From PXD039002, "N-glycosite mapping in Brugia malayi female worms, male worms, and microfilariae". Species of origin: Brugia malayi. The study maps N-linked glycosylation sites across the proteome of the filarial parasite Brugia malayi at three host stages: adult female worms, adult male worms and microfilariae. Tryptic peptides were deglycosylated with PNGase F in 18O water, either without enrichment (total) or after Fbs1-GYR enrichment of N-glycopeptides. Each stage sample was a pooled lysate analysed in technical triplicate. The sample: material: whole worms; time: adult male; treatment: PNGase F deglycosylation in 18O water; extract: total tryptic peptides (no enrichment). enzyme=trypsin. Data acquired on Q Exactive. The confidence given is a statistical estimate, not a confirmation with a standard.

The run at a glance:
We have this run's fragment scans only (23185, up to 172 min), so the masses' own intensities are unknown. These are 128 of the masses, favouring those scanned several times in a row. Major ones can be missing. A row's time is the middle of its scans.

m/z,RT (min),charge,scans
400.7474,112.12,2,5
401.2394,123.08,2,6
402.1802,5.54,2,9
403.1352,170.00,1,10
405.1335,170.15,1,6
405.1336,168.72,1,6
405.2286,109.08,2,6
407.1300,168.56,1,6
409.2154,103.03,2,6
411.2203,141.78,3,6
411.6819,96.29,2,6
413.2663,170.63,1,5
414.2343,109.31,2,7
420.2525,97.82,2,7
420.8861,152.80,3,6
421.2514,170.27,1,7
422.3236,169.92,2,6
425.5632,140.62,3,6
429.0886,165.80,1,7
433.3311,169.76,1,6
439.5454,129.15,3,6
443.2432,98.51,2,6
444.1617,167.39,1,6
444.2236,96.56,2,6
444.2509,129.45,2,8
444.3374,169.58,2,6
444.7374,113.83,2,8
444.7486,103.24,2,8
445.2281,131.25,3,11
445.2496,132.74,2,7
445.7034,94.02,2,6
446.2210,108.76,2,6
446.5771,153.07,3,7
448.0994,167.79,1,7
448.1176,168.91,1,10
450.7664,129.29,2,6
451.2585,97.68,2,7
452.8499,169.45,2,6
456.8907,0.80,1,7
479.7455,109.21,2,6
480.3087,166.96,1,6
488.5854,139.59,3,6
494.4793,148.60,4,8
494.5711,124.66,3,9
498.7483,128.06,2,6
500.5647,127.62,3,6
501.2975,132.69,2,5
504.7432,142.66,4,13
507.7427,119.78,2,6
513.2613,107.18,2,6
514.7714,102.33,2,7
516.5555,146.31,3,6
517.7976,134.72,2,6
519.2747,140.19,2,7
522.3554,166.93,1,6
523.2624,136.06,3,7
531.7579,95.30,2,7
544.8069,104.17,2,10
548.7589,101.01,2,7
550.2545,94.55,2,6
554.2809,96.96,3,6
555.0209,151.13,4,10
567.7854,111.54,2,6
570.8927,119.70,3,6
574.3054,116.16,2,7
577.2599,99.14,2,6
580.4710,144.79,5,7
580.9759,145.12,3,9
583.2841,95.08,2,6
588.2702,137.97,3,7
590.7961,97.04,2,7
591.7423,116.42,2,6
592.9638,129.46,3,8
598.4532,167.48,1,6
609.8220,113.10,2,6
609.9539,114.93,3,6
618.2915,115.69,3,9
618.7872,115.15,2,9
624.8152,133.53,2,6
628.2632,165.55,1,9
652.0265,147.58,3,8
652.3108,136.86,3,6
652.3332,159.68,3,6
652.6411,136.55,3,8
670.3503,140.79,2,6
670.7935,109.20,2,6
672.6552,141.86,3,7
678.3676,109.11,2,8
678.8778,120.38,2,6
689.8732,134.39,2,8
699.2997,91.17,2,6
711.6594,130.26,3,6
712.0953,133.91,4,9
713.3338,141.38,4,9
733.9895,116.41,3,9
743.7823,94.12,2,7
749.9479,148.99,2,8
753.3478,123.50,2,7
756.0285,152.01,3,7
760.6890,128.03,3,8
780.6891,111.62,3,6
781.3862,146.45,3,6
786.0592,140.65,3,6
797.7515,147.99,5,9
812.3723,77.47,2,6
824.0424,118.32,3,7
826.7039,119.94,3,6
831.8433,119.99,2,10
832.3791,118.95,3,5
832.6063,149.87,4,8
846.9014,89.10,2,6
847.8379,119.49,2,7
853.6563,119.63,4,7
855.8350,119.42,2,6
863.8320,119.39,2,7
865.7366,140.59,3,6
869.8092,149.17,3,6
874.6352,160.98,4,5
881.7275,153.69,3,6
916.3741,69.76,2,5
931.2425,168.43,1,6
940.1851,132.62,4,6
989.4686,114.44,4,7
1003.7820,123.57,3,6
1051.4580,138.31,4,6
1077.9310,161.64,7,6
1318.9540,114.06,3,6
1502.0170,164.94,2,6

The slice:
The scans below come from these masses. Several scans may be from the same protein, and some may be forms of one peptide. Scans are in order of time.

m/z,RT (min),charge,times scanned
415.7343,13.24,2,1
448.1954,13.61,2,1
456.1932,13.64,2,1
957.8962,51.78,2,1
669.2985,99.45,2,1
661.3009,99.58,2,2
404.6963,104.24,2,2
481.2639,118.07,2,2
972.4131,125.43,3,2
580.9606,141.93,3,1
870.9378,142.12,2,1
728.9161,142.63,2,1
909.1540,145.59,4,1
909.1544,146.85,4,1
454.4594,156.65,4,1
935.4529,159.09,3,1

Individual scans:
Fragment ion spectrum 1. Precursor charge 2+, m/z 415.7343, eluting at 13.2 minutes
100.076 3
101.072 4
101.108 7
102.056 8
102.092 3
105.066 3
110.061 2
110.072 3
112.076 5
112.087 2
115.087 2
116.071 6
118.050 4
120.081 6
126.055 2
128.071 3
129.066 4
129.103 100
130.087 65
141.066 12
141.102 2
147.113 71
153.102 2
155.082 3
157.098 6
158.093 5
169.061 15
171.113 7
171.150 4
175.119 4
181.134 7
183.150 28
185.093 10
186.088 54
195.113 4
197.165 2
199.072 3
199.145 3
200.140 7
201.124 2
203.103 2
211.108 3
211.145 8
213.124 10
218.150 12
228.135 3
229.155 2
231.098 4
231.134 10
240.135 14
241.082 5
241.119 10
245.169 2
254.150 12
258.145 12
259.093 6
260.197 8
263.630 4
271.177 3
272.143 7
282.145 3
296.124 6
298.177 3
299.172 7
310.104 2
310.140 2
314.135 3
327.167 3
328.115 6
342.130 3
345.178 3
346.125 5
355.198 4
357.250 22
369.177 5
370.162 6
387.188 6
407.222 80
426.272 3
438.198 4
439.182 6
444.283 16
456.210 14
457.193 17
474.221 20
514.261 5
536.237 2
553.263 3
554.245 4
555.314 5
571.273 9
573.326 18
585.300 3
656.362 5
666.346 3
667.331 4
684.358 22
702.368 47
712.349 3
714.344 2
Peaks accounted for: 147.11: y_1, 260.20: y_2, 357.25: y_3, 444.28: y_4, 573.33: y_5, 702.37: y_6, 258.15: b_2, 387.19: b_3, 474.22: b_4, 571.27: b_5, 684.36: b_6, 129.10: y_1-H2O, 130.09: y_1-NH3, 426.27: y_4-H2O, 555.31: y_5-H2O, 240.14: b_2-H2O, 241.12: b_2-NH3, 369.18: b_3-H2O, 370.16: b_3-NH3, 456.21: b_4-H2O, 457.19: b_4-NH3, 553.26: b_5-H2O, 554.25: b_5-NH3, 666.35: b_6-H2O, 667.33: b_6-NH3, 101.11: a_1, 656.36: a_6, 407.22: precursor-NH3^2+, 157.10: SP-CO internal, 183.15: PI-CO internal, 185.09: SP internal, 211.15: PI internal, 231.10: EE-CO internal, 241.08: EE-H2O internal, 259.09: EE internal, 296.12: ESP-H2O internal, 298.18: SPI internal, 314.14: ESP internal, 328.12: EES-H2O internal, 346.13: EES internal, 102.06: Imm-E
Top hit: KEESPIK
ID confidence: 99%
Alternatives: -

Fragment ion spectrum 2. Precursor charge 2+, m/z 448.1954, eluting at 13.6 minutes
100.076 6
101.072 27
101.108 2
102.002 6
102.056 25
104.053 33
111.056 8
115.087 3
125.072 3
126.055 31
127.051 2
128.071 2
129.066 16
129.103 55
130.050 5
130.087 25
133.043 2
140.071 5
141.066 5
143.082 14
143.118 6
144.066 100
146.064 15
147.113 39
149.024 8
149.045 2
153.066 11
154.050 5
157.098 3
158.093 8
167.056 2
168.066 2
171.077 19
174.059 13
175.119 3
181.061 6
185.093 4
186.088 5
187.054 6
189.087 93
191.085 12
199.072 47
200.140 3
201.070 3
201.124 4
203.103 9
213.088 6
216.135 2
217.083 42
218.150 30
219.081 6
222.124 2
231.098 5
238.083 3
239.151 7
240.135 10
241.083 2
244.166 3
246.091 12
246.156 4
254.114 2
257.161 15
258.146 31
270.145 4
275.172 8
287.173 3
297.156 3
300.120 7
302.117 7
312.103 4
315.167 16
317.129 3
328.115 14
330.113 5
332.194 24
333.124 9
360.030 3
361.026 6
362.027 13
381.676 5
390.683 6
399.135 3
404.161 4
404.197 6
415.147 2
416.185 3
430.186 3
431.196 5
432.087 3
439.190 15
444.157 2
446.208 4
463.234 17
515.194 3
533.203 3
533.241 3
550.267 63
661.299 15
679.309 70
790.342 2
Peaks accounted for: 147.11: y_1, 218.15: y_2, 332.19: y_3, 463.23: y_4, 550.27: y_5, 679.31: y_6, 390.68: y_7^2+, 217.08: b_2, 129.10: y_1-H2O, 130.09: y_1-NH3, 200.14: y_2-H2O, 201.12: y_2-NH3, 315.17: y_3-NH3, 446.21: y_4-NH3, 533.24: y_5-NH3, 661.30: y_6-H2O, 381.68: y_7-H2O^2+, 199.07: b_2-H2O, 328.12: b_3-H2O, 415.15: b_4-H2O, 189.09: a_2, 439.19: precursor-H2O^2+, 158.09: NA-CO internal, 186.09: NA internal, 191.09: SM-CO internal, 201.07: SM-H2O internal, 203.10: TE-CO internal, 213.09: TE-H2O internal, 219.08: SM internal, 231.10: TE internal, 246.09: MN internal, 317.13: MNA internal, 333.12: SMN internal, 404.16: SMNA internal, 101.11: Imm-K, 102.06: Imm-E, 104.05: Imm-M
Top hit: DTESMNAK
ID confidence: 99%
Alternatives: -

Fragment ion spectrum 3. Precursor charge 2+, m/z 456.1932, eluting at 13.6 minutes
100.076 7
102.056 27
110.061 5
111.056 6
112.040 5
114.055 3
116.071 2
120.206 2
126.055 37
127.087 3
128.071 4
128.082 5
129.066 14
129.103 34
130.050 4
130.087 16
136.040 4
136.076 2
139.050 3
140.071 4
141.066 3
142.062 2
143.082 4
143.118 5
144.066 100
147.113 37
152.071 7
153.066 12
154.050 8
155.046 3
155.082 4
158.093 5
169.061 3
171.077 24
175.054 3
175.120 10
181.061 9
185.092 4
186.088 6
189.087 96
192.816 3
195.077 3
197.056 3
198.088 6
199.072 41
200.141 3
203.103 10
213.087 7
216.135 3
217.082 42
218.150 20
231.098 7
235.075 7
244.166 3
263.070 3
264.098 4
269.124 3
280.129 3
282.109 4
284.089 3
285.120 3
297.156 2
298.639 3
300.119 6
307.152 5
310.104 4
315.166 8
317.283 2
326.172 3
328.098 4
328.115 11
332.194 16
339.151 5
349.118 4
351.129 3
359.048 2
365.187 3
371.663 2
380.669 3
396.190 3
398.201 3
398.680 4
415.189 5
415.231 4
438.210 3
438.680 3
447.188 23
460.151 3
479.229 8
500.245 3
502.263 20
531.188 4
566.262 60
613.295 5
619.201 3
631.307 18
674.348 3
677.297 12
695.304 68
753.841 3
Compared with scan 2, this peptide measures about 16.00 Da heavier. The peaks in common include scan 2's b_2, y_1, y_2 and y_3. Moved by the same mass, divided by the ion's charge: scan 2's y_4 to 479.23, y_5 to 566.26, y_6 to 695.30, y_7^2+ to 398.68.
Peaks accounted for: 147.11: y_1, 218.15: y_2, 332.19: y_3, 479.23: y_4, 566.26: y_5, 695.30: y_6, 398.68: y_7^2+, 217.08: b_2, 129.10: y_1-H2O, 130.09: y_1-NH3, 200.14: y_2-H2O, 315.17: y_3-NH3, 415.23: y_4-CH4SO, 502.26: y_5-CH4SO, 631.31: y_6-CH4SO, 677.30: y_6-H2O, 339.15: y_6-H2O^2+, 199.07: b_2-H2O, 328.12: b_3-H2O, 189.09: a_2, 447.19: precursor-H2O^2+, 158.09: NA-CO internal, 186.09: NA internal, 203.10: TE-CO internal, 213.09: TE-H2O internal, 231.10: TE internal, 235.08: SM[Oxidation] internal, 349.12: SM[Oxidation]N internal, 102.06: Imm-E
Top hit: DTESM[Oxidation]NAK
ID confidence: 99%
Alternatives: -

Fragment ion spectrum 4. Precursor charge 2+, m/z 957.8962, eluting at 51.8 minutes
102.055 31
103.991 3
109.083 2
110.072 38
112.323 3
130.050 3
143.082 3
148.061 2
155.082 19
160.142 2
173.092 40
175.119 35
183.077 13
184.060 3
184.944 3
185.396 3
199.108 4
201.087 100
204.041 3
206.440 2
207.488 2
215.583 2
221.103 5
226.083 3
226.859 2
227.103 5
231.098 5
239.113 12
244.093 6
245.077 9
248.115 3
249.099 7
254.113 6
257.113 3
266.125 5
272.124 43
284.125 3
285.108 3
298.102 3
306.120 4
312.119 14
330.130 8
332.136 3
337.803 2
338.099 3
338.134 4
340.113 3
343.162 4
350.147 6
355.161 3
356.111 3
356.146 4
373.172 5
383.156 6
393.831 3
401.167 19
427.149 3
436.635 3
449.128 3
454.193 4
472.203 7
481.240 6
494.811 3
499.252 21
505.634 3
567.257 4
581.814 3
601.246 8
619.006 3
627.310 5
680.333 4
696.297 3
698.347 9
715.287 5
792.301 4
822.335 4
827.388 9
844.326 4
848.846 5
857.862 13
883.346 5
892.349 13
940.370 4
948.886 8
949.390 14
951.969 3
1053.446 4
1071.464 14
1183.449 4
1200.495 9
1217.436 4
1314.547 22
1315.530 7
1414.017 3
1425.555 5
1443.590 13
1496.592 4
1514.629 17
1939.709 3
Peaks accounted for: 499.25: y_4, 627.31: y_5, 698.35: y_6, 827.39: y_7, 1071.46: y_9, 1200.50: y_10, 1314.55: y_11, 1443.59: y_12, 1514.63: y_13, 822.34: y_14^2+, 857.86: y_15^2+, 201.09: b_2, 272.12: b_3, 401.17: b_4, 472.20: b_5, 601.25: b_6, 715.29: b_7, 844.33: b_8, 1217.44: b_11, 892.35: b_16^2+, 481.24: y_4-H2O, 680.33: y_6-H2O, 1053.45: y_9-H2O, 848.85: y_15-H2O^2+, 183.08: b_2-H2O, 254.11: b_3-H2O, 383.16: b_4-H2O, 454.19: b_5-H2O, 883.35: b_16-H2O^2+, 173.09: a_2, 373.17: a_4, 948.89: precursor-H2O^2+, 949.39: precursor-NH3^2+, 221.10: HT-H2O internal, 226.08: EN-H2O internal, 231.10: TE internal, 239.11: HT internal, 244.09: EN internal, 245.08: ED internal, 266.13: QH internal, 312.12: EAE-H2O internal, 330.13: EAE internal, 102.06: Imm-E, 110.07: Imm-H
Top hit: AEAEAENEDEEAQHTEL
ID confidence: 99%
Alternatives: -

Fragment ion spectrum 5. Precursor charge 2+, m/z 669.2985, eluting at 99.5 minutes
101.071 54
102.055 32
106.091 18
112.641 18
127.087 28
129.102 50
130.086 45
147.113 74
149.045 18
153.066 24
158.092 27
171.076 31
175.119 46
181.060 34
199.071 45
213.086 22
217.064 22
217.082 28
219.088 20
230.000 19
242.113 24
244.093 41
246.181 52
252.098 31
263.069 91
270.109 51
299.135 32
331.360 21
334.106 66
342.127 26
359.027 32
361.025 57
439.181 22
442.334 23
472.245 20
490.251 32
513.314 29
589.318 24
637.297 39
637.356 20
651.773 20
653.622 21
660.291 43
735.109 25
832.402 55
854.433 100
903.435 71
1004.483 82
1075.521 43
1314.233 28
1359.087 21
Peaks accounted for: 147.11: y_1, 246.18: y_2, 490.25: y_4, 589.32: y_5, 832.40: y_7, 903.44: y_8, 1004.48: y_9, 1075.52: y_10, 263.07: b_2, 334.11: b_3, 129.10: y_1-H2O, 130.09: y_1-NH3, 472.25: y_4-H2O, 199.07: b_2-CH4SO, 270.11: b_3-CH4SO, 637.30: precursor-CH4SO^2+, 660.29: precursor-H2O^2+, 102.06: Imm-E
Top hit: M[Oxidation]DATANEVEDVK
ID confidence: 99%
Alternatives: -

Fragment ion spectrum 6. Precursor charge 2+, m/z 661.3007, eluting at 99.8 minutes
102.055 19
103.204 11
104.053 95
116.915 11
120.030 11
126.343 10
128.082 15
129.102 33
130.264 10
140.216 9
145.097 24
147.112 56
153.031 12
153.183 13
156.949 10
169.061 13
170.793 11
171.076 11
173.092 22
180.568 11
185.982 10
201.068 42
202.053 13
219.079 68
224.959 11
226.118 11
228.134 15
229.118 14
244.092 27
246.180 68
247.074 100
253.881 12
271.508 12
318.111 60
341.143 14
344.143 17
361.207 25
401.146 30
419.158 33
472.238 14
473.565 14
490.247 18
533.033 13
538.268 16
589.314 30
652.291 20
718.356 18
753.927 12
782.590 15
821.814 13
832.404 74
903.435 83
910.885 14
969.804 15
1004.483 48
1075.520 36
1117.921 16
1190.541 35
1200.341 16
Compared with scan 5, the neutral mass is about 16.00 Da lighter. Recurring here: that scan's y_1, y_2, y_4, y_5, y_7, y_8, y_9 and y_10. Moved by the same mass: scan 5's b_2 to 247.07, b_3 to 318.11.
Peaks accounted for: 147.11: y_1, 246.18: y_2, 361.21: y_3, 490.25: y_4, 589.31: y_5, 718.36: y_6, 832.40: y_7, 903.44: y_8, 1004.48: y_9, 1075.52: y_10, 538.27: y_10^2+, 1190.54: y_11, 247.07: b_2, 318.11: b_3, 419.16: b_4, 129.10: y_1-H2O, 472.24: y_4-H2O, 401.15: b_4-H2O, 219.08: a_2, 652.29: precursor-H2O^2+, 145.10: AT-CO internal, 173.09: AT internal, 229.12: EV internal, 244.09: NE internal, 344.14: VED internal, 102.06: Imm-E, 104.05: Imm-M
Top hit: MDATANEVEDVK
ID confidence: 99%
Alternatives: -

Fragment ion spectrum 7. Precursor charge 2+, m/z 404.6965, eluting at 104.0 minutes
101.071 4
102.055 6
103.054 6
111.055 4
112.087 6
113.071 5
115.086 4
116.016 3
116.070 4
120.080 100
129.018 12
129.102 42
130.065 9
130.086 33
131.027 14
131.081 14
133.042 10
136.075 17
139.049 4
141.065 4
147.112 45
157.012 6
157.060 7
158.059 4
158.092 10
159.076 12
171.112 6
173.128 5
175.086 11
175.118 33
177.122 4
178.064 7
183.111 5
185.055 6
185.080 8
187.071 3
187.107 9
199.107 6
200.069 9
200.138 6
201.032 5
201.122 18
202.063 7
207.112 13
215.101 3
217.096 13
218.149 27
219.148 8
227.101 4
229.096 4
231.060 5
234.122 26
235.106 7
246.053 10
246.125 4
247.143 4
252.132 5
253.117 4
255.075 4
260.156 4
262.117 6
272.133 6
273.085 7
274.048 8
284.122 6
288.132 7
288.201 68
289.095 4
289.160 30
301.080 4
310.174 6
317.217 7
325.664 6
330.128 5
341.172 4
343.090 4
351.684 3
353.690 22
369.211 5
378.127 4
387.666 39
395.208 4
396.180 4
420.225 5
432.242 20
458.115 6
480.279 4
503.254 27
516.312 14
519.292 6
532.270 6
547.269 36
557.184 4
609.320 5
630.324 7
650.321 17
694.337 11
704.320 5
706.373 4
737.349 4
Peaks accounted for: 147.11: y_1, 218.15: y_2, 317.22: y_3, 432.24: y_4, 547.27: y_5, 694.34: y_6, 262.12: b_2, 129.10: y_1-H2O, 130.09: y_1-NH3, 200.14: y_2-H2O, 201.12: y_2-NH3, 234.12: a_2, 396.18: precursor-NH3^2+, 330.13: DDV internal, 378.13: FDD internal, 120.08: Imm-F
Top hit: NFDDVAK
ID confidence: 98%
Alternatives: -

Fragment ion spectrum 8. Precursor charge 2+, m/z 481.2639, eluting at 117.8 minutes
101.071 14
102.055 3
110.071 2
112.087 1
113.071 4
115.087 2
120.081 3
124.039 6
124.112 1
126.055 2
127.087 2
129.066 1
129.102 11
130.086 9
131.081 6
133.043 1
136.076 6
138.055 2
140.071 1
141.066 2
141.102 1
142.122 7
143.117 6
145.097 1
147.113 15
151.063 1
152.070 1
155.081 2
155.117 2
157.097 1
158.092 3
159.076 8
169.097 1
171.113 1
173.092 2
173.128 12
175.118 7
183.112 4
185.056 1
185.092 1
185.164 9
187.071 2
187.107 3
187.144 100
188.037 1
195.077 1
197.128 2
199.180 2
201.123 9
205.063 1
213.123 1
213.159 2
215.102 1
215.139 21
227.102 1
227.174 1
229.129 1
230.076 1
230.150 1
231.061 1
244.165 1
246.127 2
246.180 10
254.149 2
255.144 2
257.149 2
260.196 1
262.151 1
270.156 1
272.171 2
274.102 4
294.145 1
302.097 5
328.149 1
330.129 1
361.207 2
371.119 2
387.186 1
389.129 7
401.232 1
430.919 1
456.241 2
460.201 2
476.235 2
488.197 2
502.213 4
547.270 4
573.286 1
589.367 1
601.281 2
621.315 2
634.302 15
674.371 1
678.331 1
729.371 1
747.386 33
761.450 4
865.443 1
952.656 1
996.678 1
Peaks accounted for: 147.11: y_1, 246.18: y_2, 361.21: y_3, 476.24: y_4, 547.27: y_5, 634.30: y_6, 747.39: y_7, 215.14: b_2, 129.10: y_1-H2O, 130.09: y_1-NH3, 729.37: y_7-H2O, 197.13: b_2-H2O, 187.14: a_2, 131.08: SA-CO internal, 141.07: SA-H2O internal, 159.08: SA internal, 173.13: LS-CO internal, 183.11: LS-H2O internal, 187.07: AD internal, 187.11: DV-CO internal, 199.18: IL-CO internal, 201.12: LS internal, 215.10: DV internal, 227.17: IL internal, 231.06: DD internal, 274.10: SAD internal, 302.10: ADD internal, 330.13: DDV internal, 387.19: LSAD internal, 389.13: SADD internal
Top hit: TILSADDVK
ID confidence: 99%
Alternatives: -

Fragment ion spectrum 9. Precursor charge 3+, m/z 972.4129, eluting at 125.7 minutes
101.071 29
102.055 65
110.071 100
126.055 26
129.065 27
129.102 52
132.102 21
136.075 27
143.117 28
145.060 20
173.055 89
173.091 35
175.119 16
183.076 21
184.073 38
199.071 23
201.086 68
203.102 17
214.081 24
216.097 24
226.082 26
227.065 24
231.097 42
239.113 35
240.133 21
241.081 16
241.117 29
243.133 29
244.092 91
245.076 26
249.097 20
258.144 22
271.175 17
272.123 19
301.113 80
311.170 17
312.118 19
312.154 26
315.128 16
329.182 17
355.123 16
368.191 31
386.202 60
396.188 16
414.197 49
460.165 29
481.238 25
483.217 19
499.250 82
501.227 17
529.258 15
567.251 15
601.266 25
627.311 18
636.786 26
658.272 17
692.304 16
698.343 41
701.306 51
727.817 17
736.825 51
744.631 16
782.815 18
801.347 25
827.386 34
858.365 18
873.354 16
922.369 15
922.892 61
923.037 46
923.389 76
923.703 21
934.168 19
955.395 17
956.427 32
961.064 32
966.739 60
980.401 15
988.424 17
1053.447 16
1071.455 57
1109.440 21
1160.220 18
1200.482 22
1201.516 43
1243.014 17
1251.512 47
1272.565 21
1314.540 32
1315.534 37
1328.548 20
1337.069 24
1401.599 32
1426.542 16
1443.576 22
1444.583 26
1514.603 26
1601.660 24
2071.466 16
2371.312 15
Relative to scan 4, the neutral mass is about 1000.44 Da heavier. Shared peaks include scan 4's y_4, y_5, y_6, y_7, y_9, y_11, y_12 and y_13. Shifted by that mass: scan 4's b_2 to 1201.52 (b_12 here), b_3 to 1272.57 (b_13 here), b_4 to 1401.60 (b_14 here).
Peaks accounted for: 132.10: y_1, 499.25: y_4, 627.31: y_5, 698.34: y_6, 827.39: y_7, 956.43: y_8, 1071.46: y_9, 1314.54: y_11, 1443.58: y_12, 1514.60: y_13, 922.37: y_16^2+, 1251.51: y_22^2+, 173.06: b_2, 244.09: b_3, 301.11: b_4, 414.20: b_5, 501.23: b_6, 873.35: b_9, 1201.52: b_12, 601.27: b_12^2+, 1272.57: b_13, 636.79: b_13^2+, 1401.60: b_14, 701.31: b_14^2+, 736.83: b_15^2+, 801.35: b_16^2+, 858.37: b_17^2+, 922.89: b_18^2+, 980.40: b_19^2+, 1109.44: b_21^2+, 243.13: y_2-H2O, 481.24: y_4-H2O, 1053.45: y_9-H2O, 1426.54: y_12-NH3, 1243.01: y_22-NH3^2+, 226.08: b_3-H2O, 396.19: b_5-H2O, 483.22: b_6-H2O, 692.30: b_14-H2O^2+, 727.82: b_15-H2O^2+, 145.06: a_2, 216.10: a_3, 386.20: a_5, 966.74: precursor-NH3^3+, 129.07: GA internal, 173.09: AE-CO internal, 183.08: AE-H2O internal, 201.09: AE internal, 203.10: TE-CO internal, 227.07: ED-H2O internal, 231.10: TE internal, 239.11: HT internal, 240.13: EK-H2O internal, 245.08: ED internal, 258.14: EK internal, 272.12: AEA internal, 311.17: EKA-H2O internal, 315.13: AEN internal, 329.18: EKA internal, 460.17: SDQE internal, 101.07: Imm-Q, 102.06: Imm-E, 110.07: Imm-H, 923.39: b_18^2+ isotope, 1315.53: y_11 isotope, 1444.58: y_12 isotope
Top hit: DGAGLSDQEKAEAEAENEDEEAQHTEL
ID confidence: 99%
Alternatives: -

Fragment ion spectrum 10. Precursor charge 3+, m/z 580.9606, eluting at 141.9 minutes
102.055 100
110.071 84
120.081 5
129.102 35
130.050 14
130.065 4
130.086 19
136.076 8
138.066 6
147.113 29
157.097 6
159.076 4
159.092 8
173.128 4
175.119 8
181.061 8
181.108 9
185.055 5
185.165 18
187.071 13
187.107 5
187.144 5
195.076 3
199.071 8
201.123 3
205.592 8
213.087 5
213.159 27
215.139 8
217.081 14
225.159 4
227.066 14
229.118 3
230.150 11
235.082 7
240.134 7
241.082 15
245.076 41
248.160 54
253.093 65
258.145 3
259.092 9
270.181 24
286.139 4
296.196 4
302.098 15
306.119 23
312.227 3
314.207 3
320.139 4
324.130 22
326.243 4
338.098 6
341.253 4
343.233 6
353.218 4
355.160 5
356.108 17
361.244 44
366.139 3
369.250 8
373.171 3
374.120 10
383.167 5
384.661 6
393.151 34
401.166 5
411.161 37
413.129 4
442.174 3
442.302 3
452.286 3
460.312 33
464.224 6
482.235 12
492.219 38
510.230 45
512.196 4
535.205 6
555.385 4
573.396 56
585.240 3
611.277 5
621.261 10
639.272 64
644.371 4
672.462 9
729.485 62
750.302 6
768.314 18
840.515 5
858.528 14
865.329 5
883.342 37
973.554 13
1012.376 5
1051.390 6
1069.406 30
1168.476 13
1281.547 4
Peaks accounted for: 147.11: y_1, 248.16: y_2, 361.24: y_3, 460.31: y_4, 573.40: y_5, 672.46: y_6, 729.49: y_7, 858.53: y_8, 973.55: y_9, 253.09: b_2, 324.13: b_3, 411.16: b_4, 510.23: b_5, 639.27: b_6, 320.14: b_6^2+, 768.31: b_7, 384.66: b_7^2+, 883.34: b_8, 442.17: b_8^2+, 1012.38: b_9, 1069.41: b_10, 535.21: b_10^2+, 1168.48: b_11, 1281.55: b_12, 129.10: y_1-H2O, 130.09: y_1-NH3, 230.15: y_2-H2O, 343.23: y_3-H2O, 442.30: y_4-H2O, 555.39: y_5-H2O, 840.52: y_8-H2O, 235.08: b_2-H2O, 306.12: b_3-H2O, 393.15: b_4-H2O, 492.22: b_5-H2O, 621.26: b_6-H2O, 750.30: b_7-H2O, 865.33: b_8-H2O, 1051.39: b_10-H2O, 383.17: a_4, 482.24: a_5, 611.28: a_6, 157.10: GV internal, 159.08: AS internal, 185.17: VL-CO internal, 187.07: DA internal, 187.11: SV internal, 187.14: LT-CO internal, 201.12: VE-CO internal, 213.16: VL internal, 215.14: LT internal, 217.08: ED-CO internal, 227.07: ED-H2O internal, 229.12: VE internal, 240.13: ASV-H2O internal, 241.08: EE-H2O internal, 245.08: ED internal, 258.15: ASV internal, 259.09: EE internal, 270.18: GVL internal, 286.14: EGV internal, 296.20: VLT-H2O internal, 302.10: DEG internal, 312.23: VLV internal, 314.21: VLT internal, 326.24: LVL internal, 356.11: EED-H2O internal, 369.25: GVLV internal, 373.17: DASV internal, 374.12: EED internal, 401.17: DEGV internal, 102.06: Imm-E, 110.07: Imm-H
Top hit: HDASVEEDEGVLVLTK
ID confidence: 99%
Alternatives: -

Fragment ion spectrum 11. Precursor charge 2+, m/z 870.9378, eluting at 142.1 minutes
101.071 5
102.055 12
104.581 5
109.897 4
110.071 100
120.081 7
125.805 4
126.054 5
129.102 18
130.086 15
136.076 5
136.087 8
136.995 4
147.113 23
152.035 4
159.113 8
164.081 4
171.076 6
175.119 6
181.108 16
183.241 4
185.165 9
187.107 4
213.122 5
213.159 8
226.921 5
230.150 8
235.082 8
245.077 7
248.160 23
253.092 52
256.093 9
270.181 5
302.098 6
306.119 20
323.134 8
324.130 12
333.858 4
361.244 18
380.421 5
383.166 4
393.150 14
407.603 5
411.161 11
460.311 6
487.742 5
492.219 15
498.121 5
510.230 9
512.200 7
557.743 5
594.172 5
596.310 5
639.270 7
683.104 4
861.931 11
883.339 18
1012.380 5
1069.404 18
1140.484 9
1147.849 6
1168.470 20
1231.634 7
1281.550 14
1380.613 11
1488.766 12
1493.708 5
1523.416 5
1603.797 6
Same neutral mass as scan 10, in a different charge state and at about the same time. The peaks in common include that scan's b_9, b_10, b_11, b_12, y_1, y_2, y_3 and y_4.
Peaks accounted for: 147.11: y_1, 248.16: y_2, 361.24: y_3, 460.31: y_4, 1231.63: y_11, 1488.77: y_14, 1603.80: y_15, 253.09: b_2, 324.13: b_3, 411.16: b_4, 510.23: b_5, 639.27: b_6, 883.34: b_8, 1012.38: b_9, 1069.40: b_10, 1168.47: b_11, 1281.55: b_12, 1380.61: b_13, 1493.71: b_14, 129.10: y_1-H2O, 130.09: y_1-NH3, 230.15: y_2-H2O, 235.08: b_2-H2O, 306.12: b_3-H2O, 393.15: b_4-H2O, 492.22: b_5-H2O, 383.17: a_4, 861.93: precursor-H2O^2+, 159.11: SV-CO internal, 185.17: VL-CO internal, 187.11: SV internal, 213.16: VL internal, 245.08: ED internal, 270.18: GVL internal, 302.10: DEG internal, 102.06: Imm-E, 110.07: Imm-H
Top hit: HDASVEEDEGVLVLTK
ID confidence: 99%
Alternatives: -

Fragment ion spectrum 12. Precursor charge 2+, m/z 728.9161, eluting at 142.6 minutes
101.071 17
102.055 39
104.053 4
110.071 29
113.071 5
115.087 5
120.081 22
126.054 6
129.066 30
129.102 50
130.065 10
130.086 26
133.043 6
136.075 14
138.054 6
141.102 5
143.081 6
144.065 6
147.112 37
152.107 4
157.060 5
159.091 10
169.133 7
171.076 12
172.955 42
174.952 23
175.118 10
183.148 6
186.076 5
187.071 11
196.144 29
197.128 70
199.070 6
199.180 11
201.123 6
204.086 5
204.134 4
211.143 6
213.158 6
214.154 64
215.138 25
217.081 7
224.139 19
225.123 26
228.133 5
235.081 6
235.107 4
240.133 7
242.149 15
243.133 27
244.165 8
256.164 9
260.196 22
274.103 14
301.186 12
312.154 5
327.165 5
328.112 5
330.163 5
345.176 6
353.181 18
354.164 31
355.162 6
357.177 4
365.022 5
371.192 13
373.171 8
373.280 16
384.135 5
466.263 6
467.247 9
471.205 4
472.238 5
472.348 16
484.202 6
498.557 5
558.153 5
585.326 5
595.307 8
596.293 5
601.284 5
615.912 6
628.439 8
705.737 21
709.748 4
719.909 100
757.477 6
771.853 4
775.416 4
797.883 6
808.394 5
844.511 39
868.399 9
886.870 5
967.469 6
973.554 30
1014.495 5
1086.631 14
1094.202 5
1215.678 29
Peaks accounted for: 147.11: y_1, 260.20: y_2, 373.28: y_3, 472.35: y_4, 628.44: y_6, 757.48: y_7, 844.51: y_8, 973.55: y_9, 1086.63: y_10, 1215.68: y_11, 242.15: b_2, 371.19: b_3, 129.10: y_1-H2O, 130.09: y_1-NH3, 224.14: b_2-H2O, 225.12: b_2-NH3, 353.18: b_3-H2O, 354.16: b_3-NH3, 466.26: b_4-H2O, 467.25: b_4-NH3, 595.31: b_5-H2O, 596.29: b_5-NH3, 868.40: b_8-H2O, 967.47: b_9-H2O, 101.07: a_1, 214.15: a_2, 719.91: precursor-H2O^2+, 187.07: EG internal, 199.07: ES-H2O internal, 213.16: VL internal, 215.14: IE-CO internal, 217.08: ES internal, 243.13: IE internal, 256.16: GVV internal, 274.10: SEG internal, 312.15: LES-H2O internal, 330.16: LES internal, 373.17: SEGV internal, 102.06: Imm-E
Top hit: QIELESEGVVLLK
ID confidence: 99%
Alternatives: -

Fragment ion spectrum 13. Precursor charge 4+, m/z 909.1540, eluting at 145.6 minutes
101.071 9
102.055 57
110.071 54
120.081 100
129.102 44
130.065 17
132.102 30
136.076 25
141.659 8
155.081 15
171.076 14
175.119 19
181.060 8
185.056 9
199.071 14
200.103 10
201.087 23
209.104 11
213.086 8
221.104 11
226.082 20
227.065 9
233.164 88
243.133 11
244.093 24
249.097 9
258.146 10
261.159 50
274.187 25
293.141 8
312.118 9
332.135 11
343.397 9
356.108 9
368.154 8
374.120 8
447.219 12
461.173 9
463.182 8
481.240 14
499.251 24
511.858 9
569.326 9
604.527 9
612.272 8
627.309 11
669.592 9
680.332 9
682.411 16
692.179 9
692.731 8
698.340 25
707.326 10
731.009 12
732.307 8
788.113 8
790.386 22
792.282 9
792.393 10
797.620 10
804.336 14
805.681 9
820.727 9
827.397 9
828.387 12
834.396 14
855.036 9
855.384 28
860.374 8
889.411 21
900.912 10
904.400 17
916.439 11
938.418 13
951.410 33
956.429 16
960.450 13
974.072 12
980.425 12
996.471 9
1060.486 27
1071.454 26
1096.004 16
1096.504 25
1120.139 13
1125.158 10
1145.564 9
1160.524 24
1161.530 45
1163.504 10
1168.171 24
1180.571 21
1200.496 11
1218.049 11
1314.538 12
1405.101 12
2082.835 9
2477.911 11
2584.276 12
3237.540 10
Against scan 9, this peptide measures about 718.37 Da heavier. Shared peaks include that scan's y_1, y_4, y_5, y_6, y_7, y_8, y_9 and y_11. Moved by the same mass, divided by the ion's charge: scan 9's b_12^2+ to 960.45 (b_19^2+ here), b_14^2+ to 1060.49 (b_21^2+ here), b_15^2+ to 1096.00 (b_22^2+ here), b_16^2+ to 1160.52 (b_23^2+ here).
Peaks accounted for: 132.10: y_1, 499.25: y_4, 627.31: y_5, 698.34: y_6, 827.40: y_7, 956.43: y_8, 1071.45: y_9, 1200.50: y_10, 1314.54: y_11, 805.68: y_21^3+, 261.16: b_2, 834.40: b_8, 960.45: b_19^2+, 1060.49: b_21^2+, 707.33: b_21^3+, 1096.00: b_22^2+, 731.01: b_22^3+, 1160.52: b_23^2+, 855.04: b_25^3+, 1125.16: b_32^3+, 1168.17: b_33^3+, 243.13: y_2-H2O, 481.24: y_4-H2O, 680.33: y_6-H2O, 938.42: y_8-H2O, 233.16: a_2, 244.09: DGA internal, 258.15: GLS internal, 356.11: EDE-H2O internal, 368.15: HTE internal, 374.12: EDE internal, 101.07: Imm-Q, 102.06: Imm-E, 110.07: Imm-H, 120.08: Imm-F, 1096.50: b_22^2+ isotope
Top hit: FLESGGKDGAGLSDQEKAEAEAENEDEEAQHTEL
ID confidence: 90%
Alternatives: -

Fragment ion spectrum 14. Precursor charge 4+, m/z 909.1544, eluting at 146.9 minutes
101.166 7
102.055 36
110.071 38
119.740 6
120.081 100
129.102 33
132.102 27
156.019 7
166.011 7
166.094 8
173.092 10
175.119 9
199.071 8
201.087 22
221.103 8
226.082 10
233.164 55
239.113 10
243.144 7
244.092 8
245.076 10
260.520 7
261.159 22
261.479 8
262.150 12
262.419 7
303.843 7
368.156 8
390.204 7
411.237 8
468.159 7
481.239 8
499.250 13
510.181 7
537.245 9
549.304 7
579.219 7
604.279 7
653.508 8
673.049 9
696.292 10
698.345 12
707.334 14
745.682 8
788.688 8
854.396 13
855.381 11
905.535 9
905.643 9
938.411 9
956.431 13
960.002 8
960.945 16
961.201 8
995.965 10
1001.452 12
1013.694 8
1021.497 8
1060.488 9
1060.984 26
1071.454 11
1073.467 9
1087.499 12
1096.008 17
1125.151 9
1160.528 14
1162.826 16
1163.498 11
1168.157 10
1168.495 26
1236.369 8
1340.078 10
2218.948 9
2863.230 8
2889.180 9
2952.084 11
The same precursor as scan 13. Recurring here: that scan's b_23^2+, b_32^3+, b_33^3+, y_1, y_4, y_6, y_8 and y_9.
Peaks accounted for: 132.10: y_1, 499.25: y_4, 698.35: y_6, 956.43: y_8, 1071.45: y_9, 261.16: b_2, 390.20: b_3, 995.97: b_20^2+, 1060.49: b_21^2+, 707.33: b_21^3+, 1096.01: b_22^2+, 1160.53: b_23^2+, 1125.15: b_32^3+, 1168.16: b_33^3+, 481.24: y_4-H2O, 938.41: y_8-H2O, 1087.50: b_22-NH3^2+, 233.16: a_2, 173.09: AE-CO internal, 201.09: AE internal, 221.10: HT-H2O internal, 239.11: HT internal, 243.14: GGK internal, 244.09: DQ internal, 245.08: ED internal, 368.16: HTE internal, 102.06: Imm-E, 110.07: Imm-H, 120.08: Imm-F, 1168.50: b_33^3+ isotope
Top hit: FLESGGKDGAGLSDQEKAEAEAENEDEEAQHTEL
ID confidence: 90%
Alternatives: -

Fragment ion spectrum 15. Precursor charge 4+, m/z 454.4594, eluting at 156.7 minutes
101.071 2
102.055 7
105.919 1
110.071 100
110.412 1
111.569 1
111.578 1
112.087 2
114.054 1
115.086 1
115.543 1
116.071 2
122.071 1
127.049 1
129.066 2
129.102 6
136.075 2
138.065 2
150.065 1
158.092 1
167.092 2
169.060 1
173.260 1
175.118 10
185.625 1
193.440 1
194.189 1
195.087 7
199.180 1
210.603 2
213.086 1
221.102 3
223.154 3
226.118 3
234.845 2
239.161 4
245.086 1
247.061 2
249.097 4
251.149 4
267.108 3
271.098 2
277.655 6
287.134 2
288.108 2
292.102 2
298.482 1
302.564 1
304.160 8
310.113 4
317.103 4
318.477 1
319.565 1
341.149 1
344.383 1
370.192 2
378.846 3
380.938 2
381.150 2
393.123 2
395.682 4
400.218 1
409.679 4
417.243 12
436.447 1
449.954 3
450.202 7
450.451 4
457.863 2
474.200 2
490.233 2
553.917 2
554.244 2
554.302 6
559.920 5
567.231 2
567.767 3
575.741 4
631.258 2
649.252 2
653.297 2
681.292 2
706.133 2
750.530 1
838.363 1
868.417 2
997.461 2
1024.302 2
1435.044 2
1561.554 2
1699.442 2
Peaks accounted for: 175.12: y_1, 304.16: y_2, 417.24: y_3, 554.30: y_4, 277.66: y_4^2+, 370.19: y_6^2+, 868.42: y_7, 997.46: y_8, 567.77: y_9^2+, 378.85: y_9^3+, 559.92: y_14^3+, 195.09: b_2, 310.11: b_3, 681.29: b_6, 341.15: b_6^2+, 409.68: b_7^2+, 474.20: b_8^2+, 567.23: b_10^2+, 631.26: b_11^2+, 158.09: y_1-NH3, 287.13: y_2-NH3, 400.22: y_3-NH3, 490.23: y_8-H2O^2+, 292.10: b_3-H2O, 210.60: b_4-H2O^2+, 167.09: a_2, 653.30: a_6, 449.95: precursor-H2O^4+, 450.20: precursor-NH3^4+, 223.15: HL-CO internal, 249.10: EH-H2O internal, 251.15: HL internal, 267.11: EH internal, 381.15: NEH internal, 101.07: Imm-Q, 102.06: Imm-E, 110.07: Imm-H, 112.09: Imm-R-NH3, 450.45: precursor-NH3^4+ isotope
Top hit: HGDKNEHEEGQHLER
ID confidence: 99%
Alternatives: -

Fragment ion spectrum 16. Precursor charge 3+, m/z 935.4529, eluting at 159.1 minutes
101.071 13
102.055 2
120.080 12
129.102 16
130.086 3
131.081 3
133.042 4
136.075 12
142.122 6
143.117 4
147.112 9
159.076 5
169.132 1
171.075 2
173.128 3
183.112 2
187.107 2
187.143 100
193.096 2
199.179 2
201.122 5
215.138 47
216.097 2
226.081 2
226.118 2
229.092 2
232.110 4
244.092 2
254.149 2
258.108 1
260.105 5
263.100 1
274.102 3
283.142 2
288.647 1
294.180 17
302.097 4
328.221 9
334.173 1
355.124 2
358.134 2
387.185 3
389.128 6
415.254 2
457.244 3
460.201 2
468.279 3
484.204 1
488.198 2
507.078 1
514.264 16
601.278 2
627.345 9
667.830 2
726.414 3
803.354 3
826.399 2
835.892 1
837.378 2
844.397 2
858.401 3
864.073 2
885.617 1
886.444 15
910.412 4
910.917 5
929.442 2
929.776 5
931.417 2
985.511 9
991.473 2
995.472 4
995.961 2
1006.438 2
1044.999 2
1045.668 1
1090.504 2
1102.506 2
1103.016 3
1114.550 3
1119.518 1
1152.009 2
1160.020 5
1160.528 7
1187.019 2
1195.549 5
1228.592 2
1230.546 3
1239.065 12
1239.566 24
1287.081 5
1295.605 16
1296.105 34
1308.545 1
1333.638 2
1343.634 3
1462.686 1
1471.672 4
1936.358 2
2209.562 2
Peaks accounted for: 147.11: y_1, 294.18: y_2, 457.24: y_3, 514.26: y_4, 627.35: y_5, 726.41: y_6, 886.44: y_7, 985.51: y_8, 1114.55: y_9, 1228.59: y_10, 1471.67: y_12, 931.42: y_15^2+, 995.47: y_16^2+, 1045.00: y_17^2+, 1102.51: y_18^2+, 1160.02: y_19^2+, 1195.55: y_20^2+, 1239.07: y_21^2+, 1295.61: y_22^2+, 864.07: y_22^3+, 215.14: b_2, 328.22: b_3, 415.25: b_4, 1333.64: b_12, 1462.69: b_13, 910.41: b_16^2+, 129.10: y_1-H2O, 130.09: y_1-NH3, 1187.02: y_20-NH3^2+, 1230.55: y_21-NH3^2+, 1287.08: y_22-NH3^2+, 1343.63: y_23-NH3^2+, 468.28: b_5-H2O, 837.38: b_15-NH3^2+, 187.14: a_2, 929.44: precursor-H2O^3+, 929.78: precursor-NH3^3+, 131.08: SA-CO internal, 159.08: SA internal, 173.13: LS-CO internal, 183.11: LS-H2O internal, 201.12: LS internal, 216.10: EN-CO internal, 226.08: EN-H2O internal, 229.09: NN internal, 232.11: VC[Carbamidomethyl]-CO internal, 244.09: EN internal, 258.11: QE internal, 260.11: VC[Carbamidomethyl] internal, 263.10: DF internal, 274.10: SAD internal, 302.10: ADD internal, 334.17: IGY internal, 358.13: ENN internal, 387.19: LSAD internal, 389.13: SADD internal, 101.07: Imm-Q, 102.06: Imm-E, 120.08: Imm-F, 133.04: Imm-C(cam), 136.08: Imm-Y, 910.92: b_16^2+ isotope, 1103.02: y_18^2+ isotope, 1160.53: y_19^2+ isotope, 1239.57: y_21^2+ isotope, 1296.11: y_22^2+ isotope
Top hit: TILSADDVKDFQENNEVC[Carbamidomethyl]VIGYFK
ID confidence: 99%
Alternatives: -

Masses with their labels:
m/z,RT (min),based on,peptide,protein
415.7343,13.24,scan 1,KEESPIK,pdi
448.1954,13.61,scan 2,DTESMNAK,pdi
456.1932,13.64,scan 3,DTESM[Oxidation]NAK,pdi
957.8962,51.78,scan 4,AEAEAENEDEEAQHTEL,pdi
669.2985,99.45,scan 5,M[Oxidation]DATANEVEDVK,pdi
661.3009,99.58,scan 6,MDATANEVEDVK,pdi
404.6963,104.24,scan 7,NFDDVAK,pdi
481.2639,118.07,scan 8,TILSADDVK,pdi
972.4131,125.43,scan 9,DGAGLSDQEKAEAEAENEDEEAQHTEL,pdi
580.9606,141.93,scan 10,HDASVEEDEGVLVLTK,pdi
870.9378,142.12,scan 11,HDASVEEDEGVLVLTK,pdi
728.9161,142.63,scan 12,QIELESEGVVLLK,pdi
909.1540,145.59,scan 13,FLESGGKDGAGLSDQEKAEAEAENEDEEAQHTEL,pdi
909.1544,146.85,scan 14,FLESGGKDGAGLSDQEKAEAEAENEDEEAQHTEL,pdi
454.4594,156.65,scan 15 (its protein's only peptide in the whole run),HGDKNEHEEGQHLER,"Bm4941, isoform b (A0A1P6C2X4) (rests on one peptide)"
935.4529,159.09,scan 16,TILSADDVKDFQENNEVC[Carbamidomethyl]VIGYFK,pdi

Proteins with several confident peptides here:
- Scans 1, 2, 3, 4, 5, 6, 7, 8, 9, 10, 11, 12, 13, 14 and 16: 11 peptides of Protein disulfide-isomerase (pdi, A0A1S0S010). These scans cover residues 21-36, 77-83, 141-172, 197-209, 378-384, 427-438 and 470-503 of its 503 residues.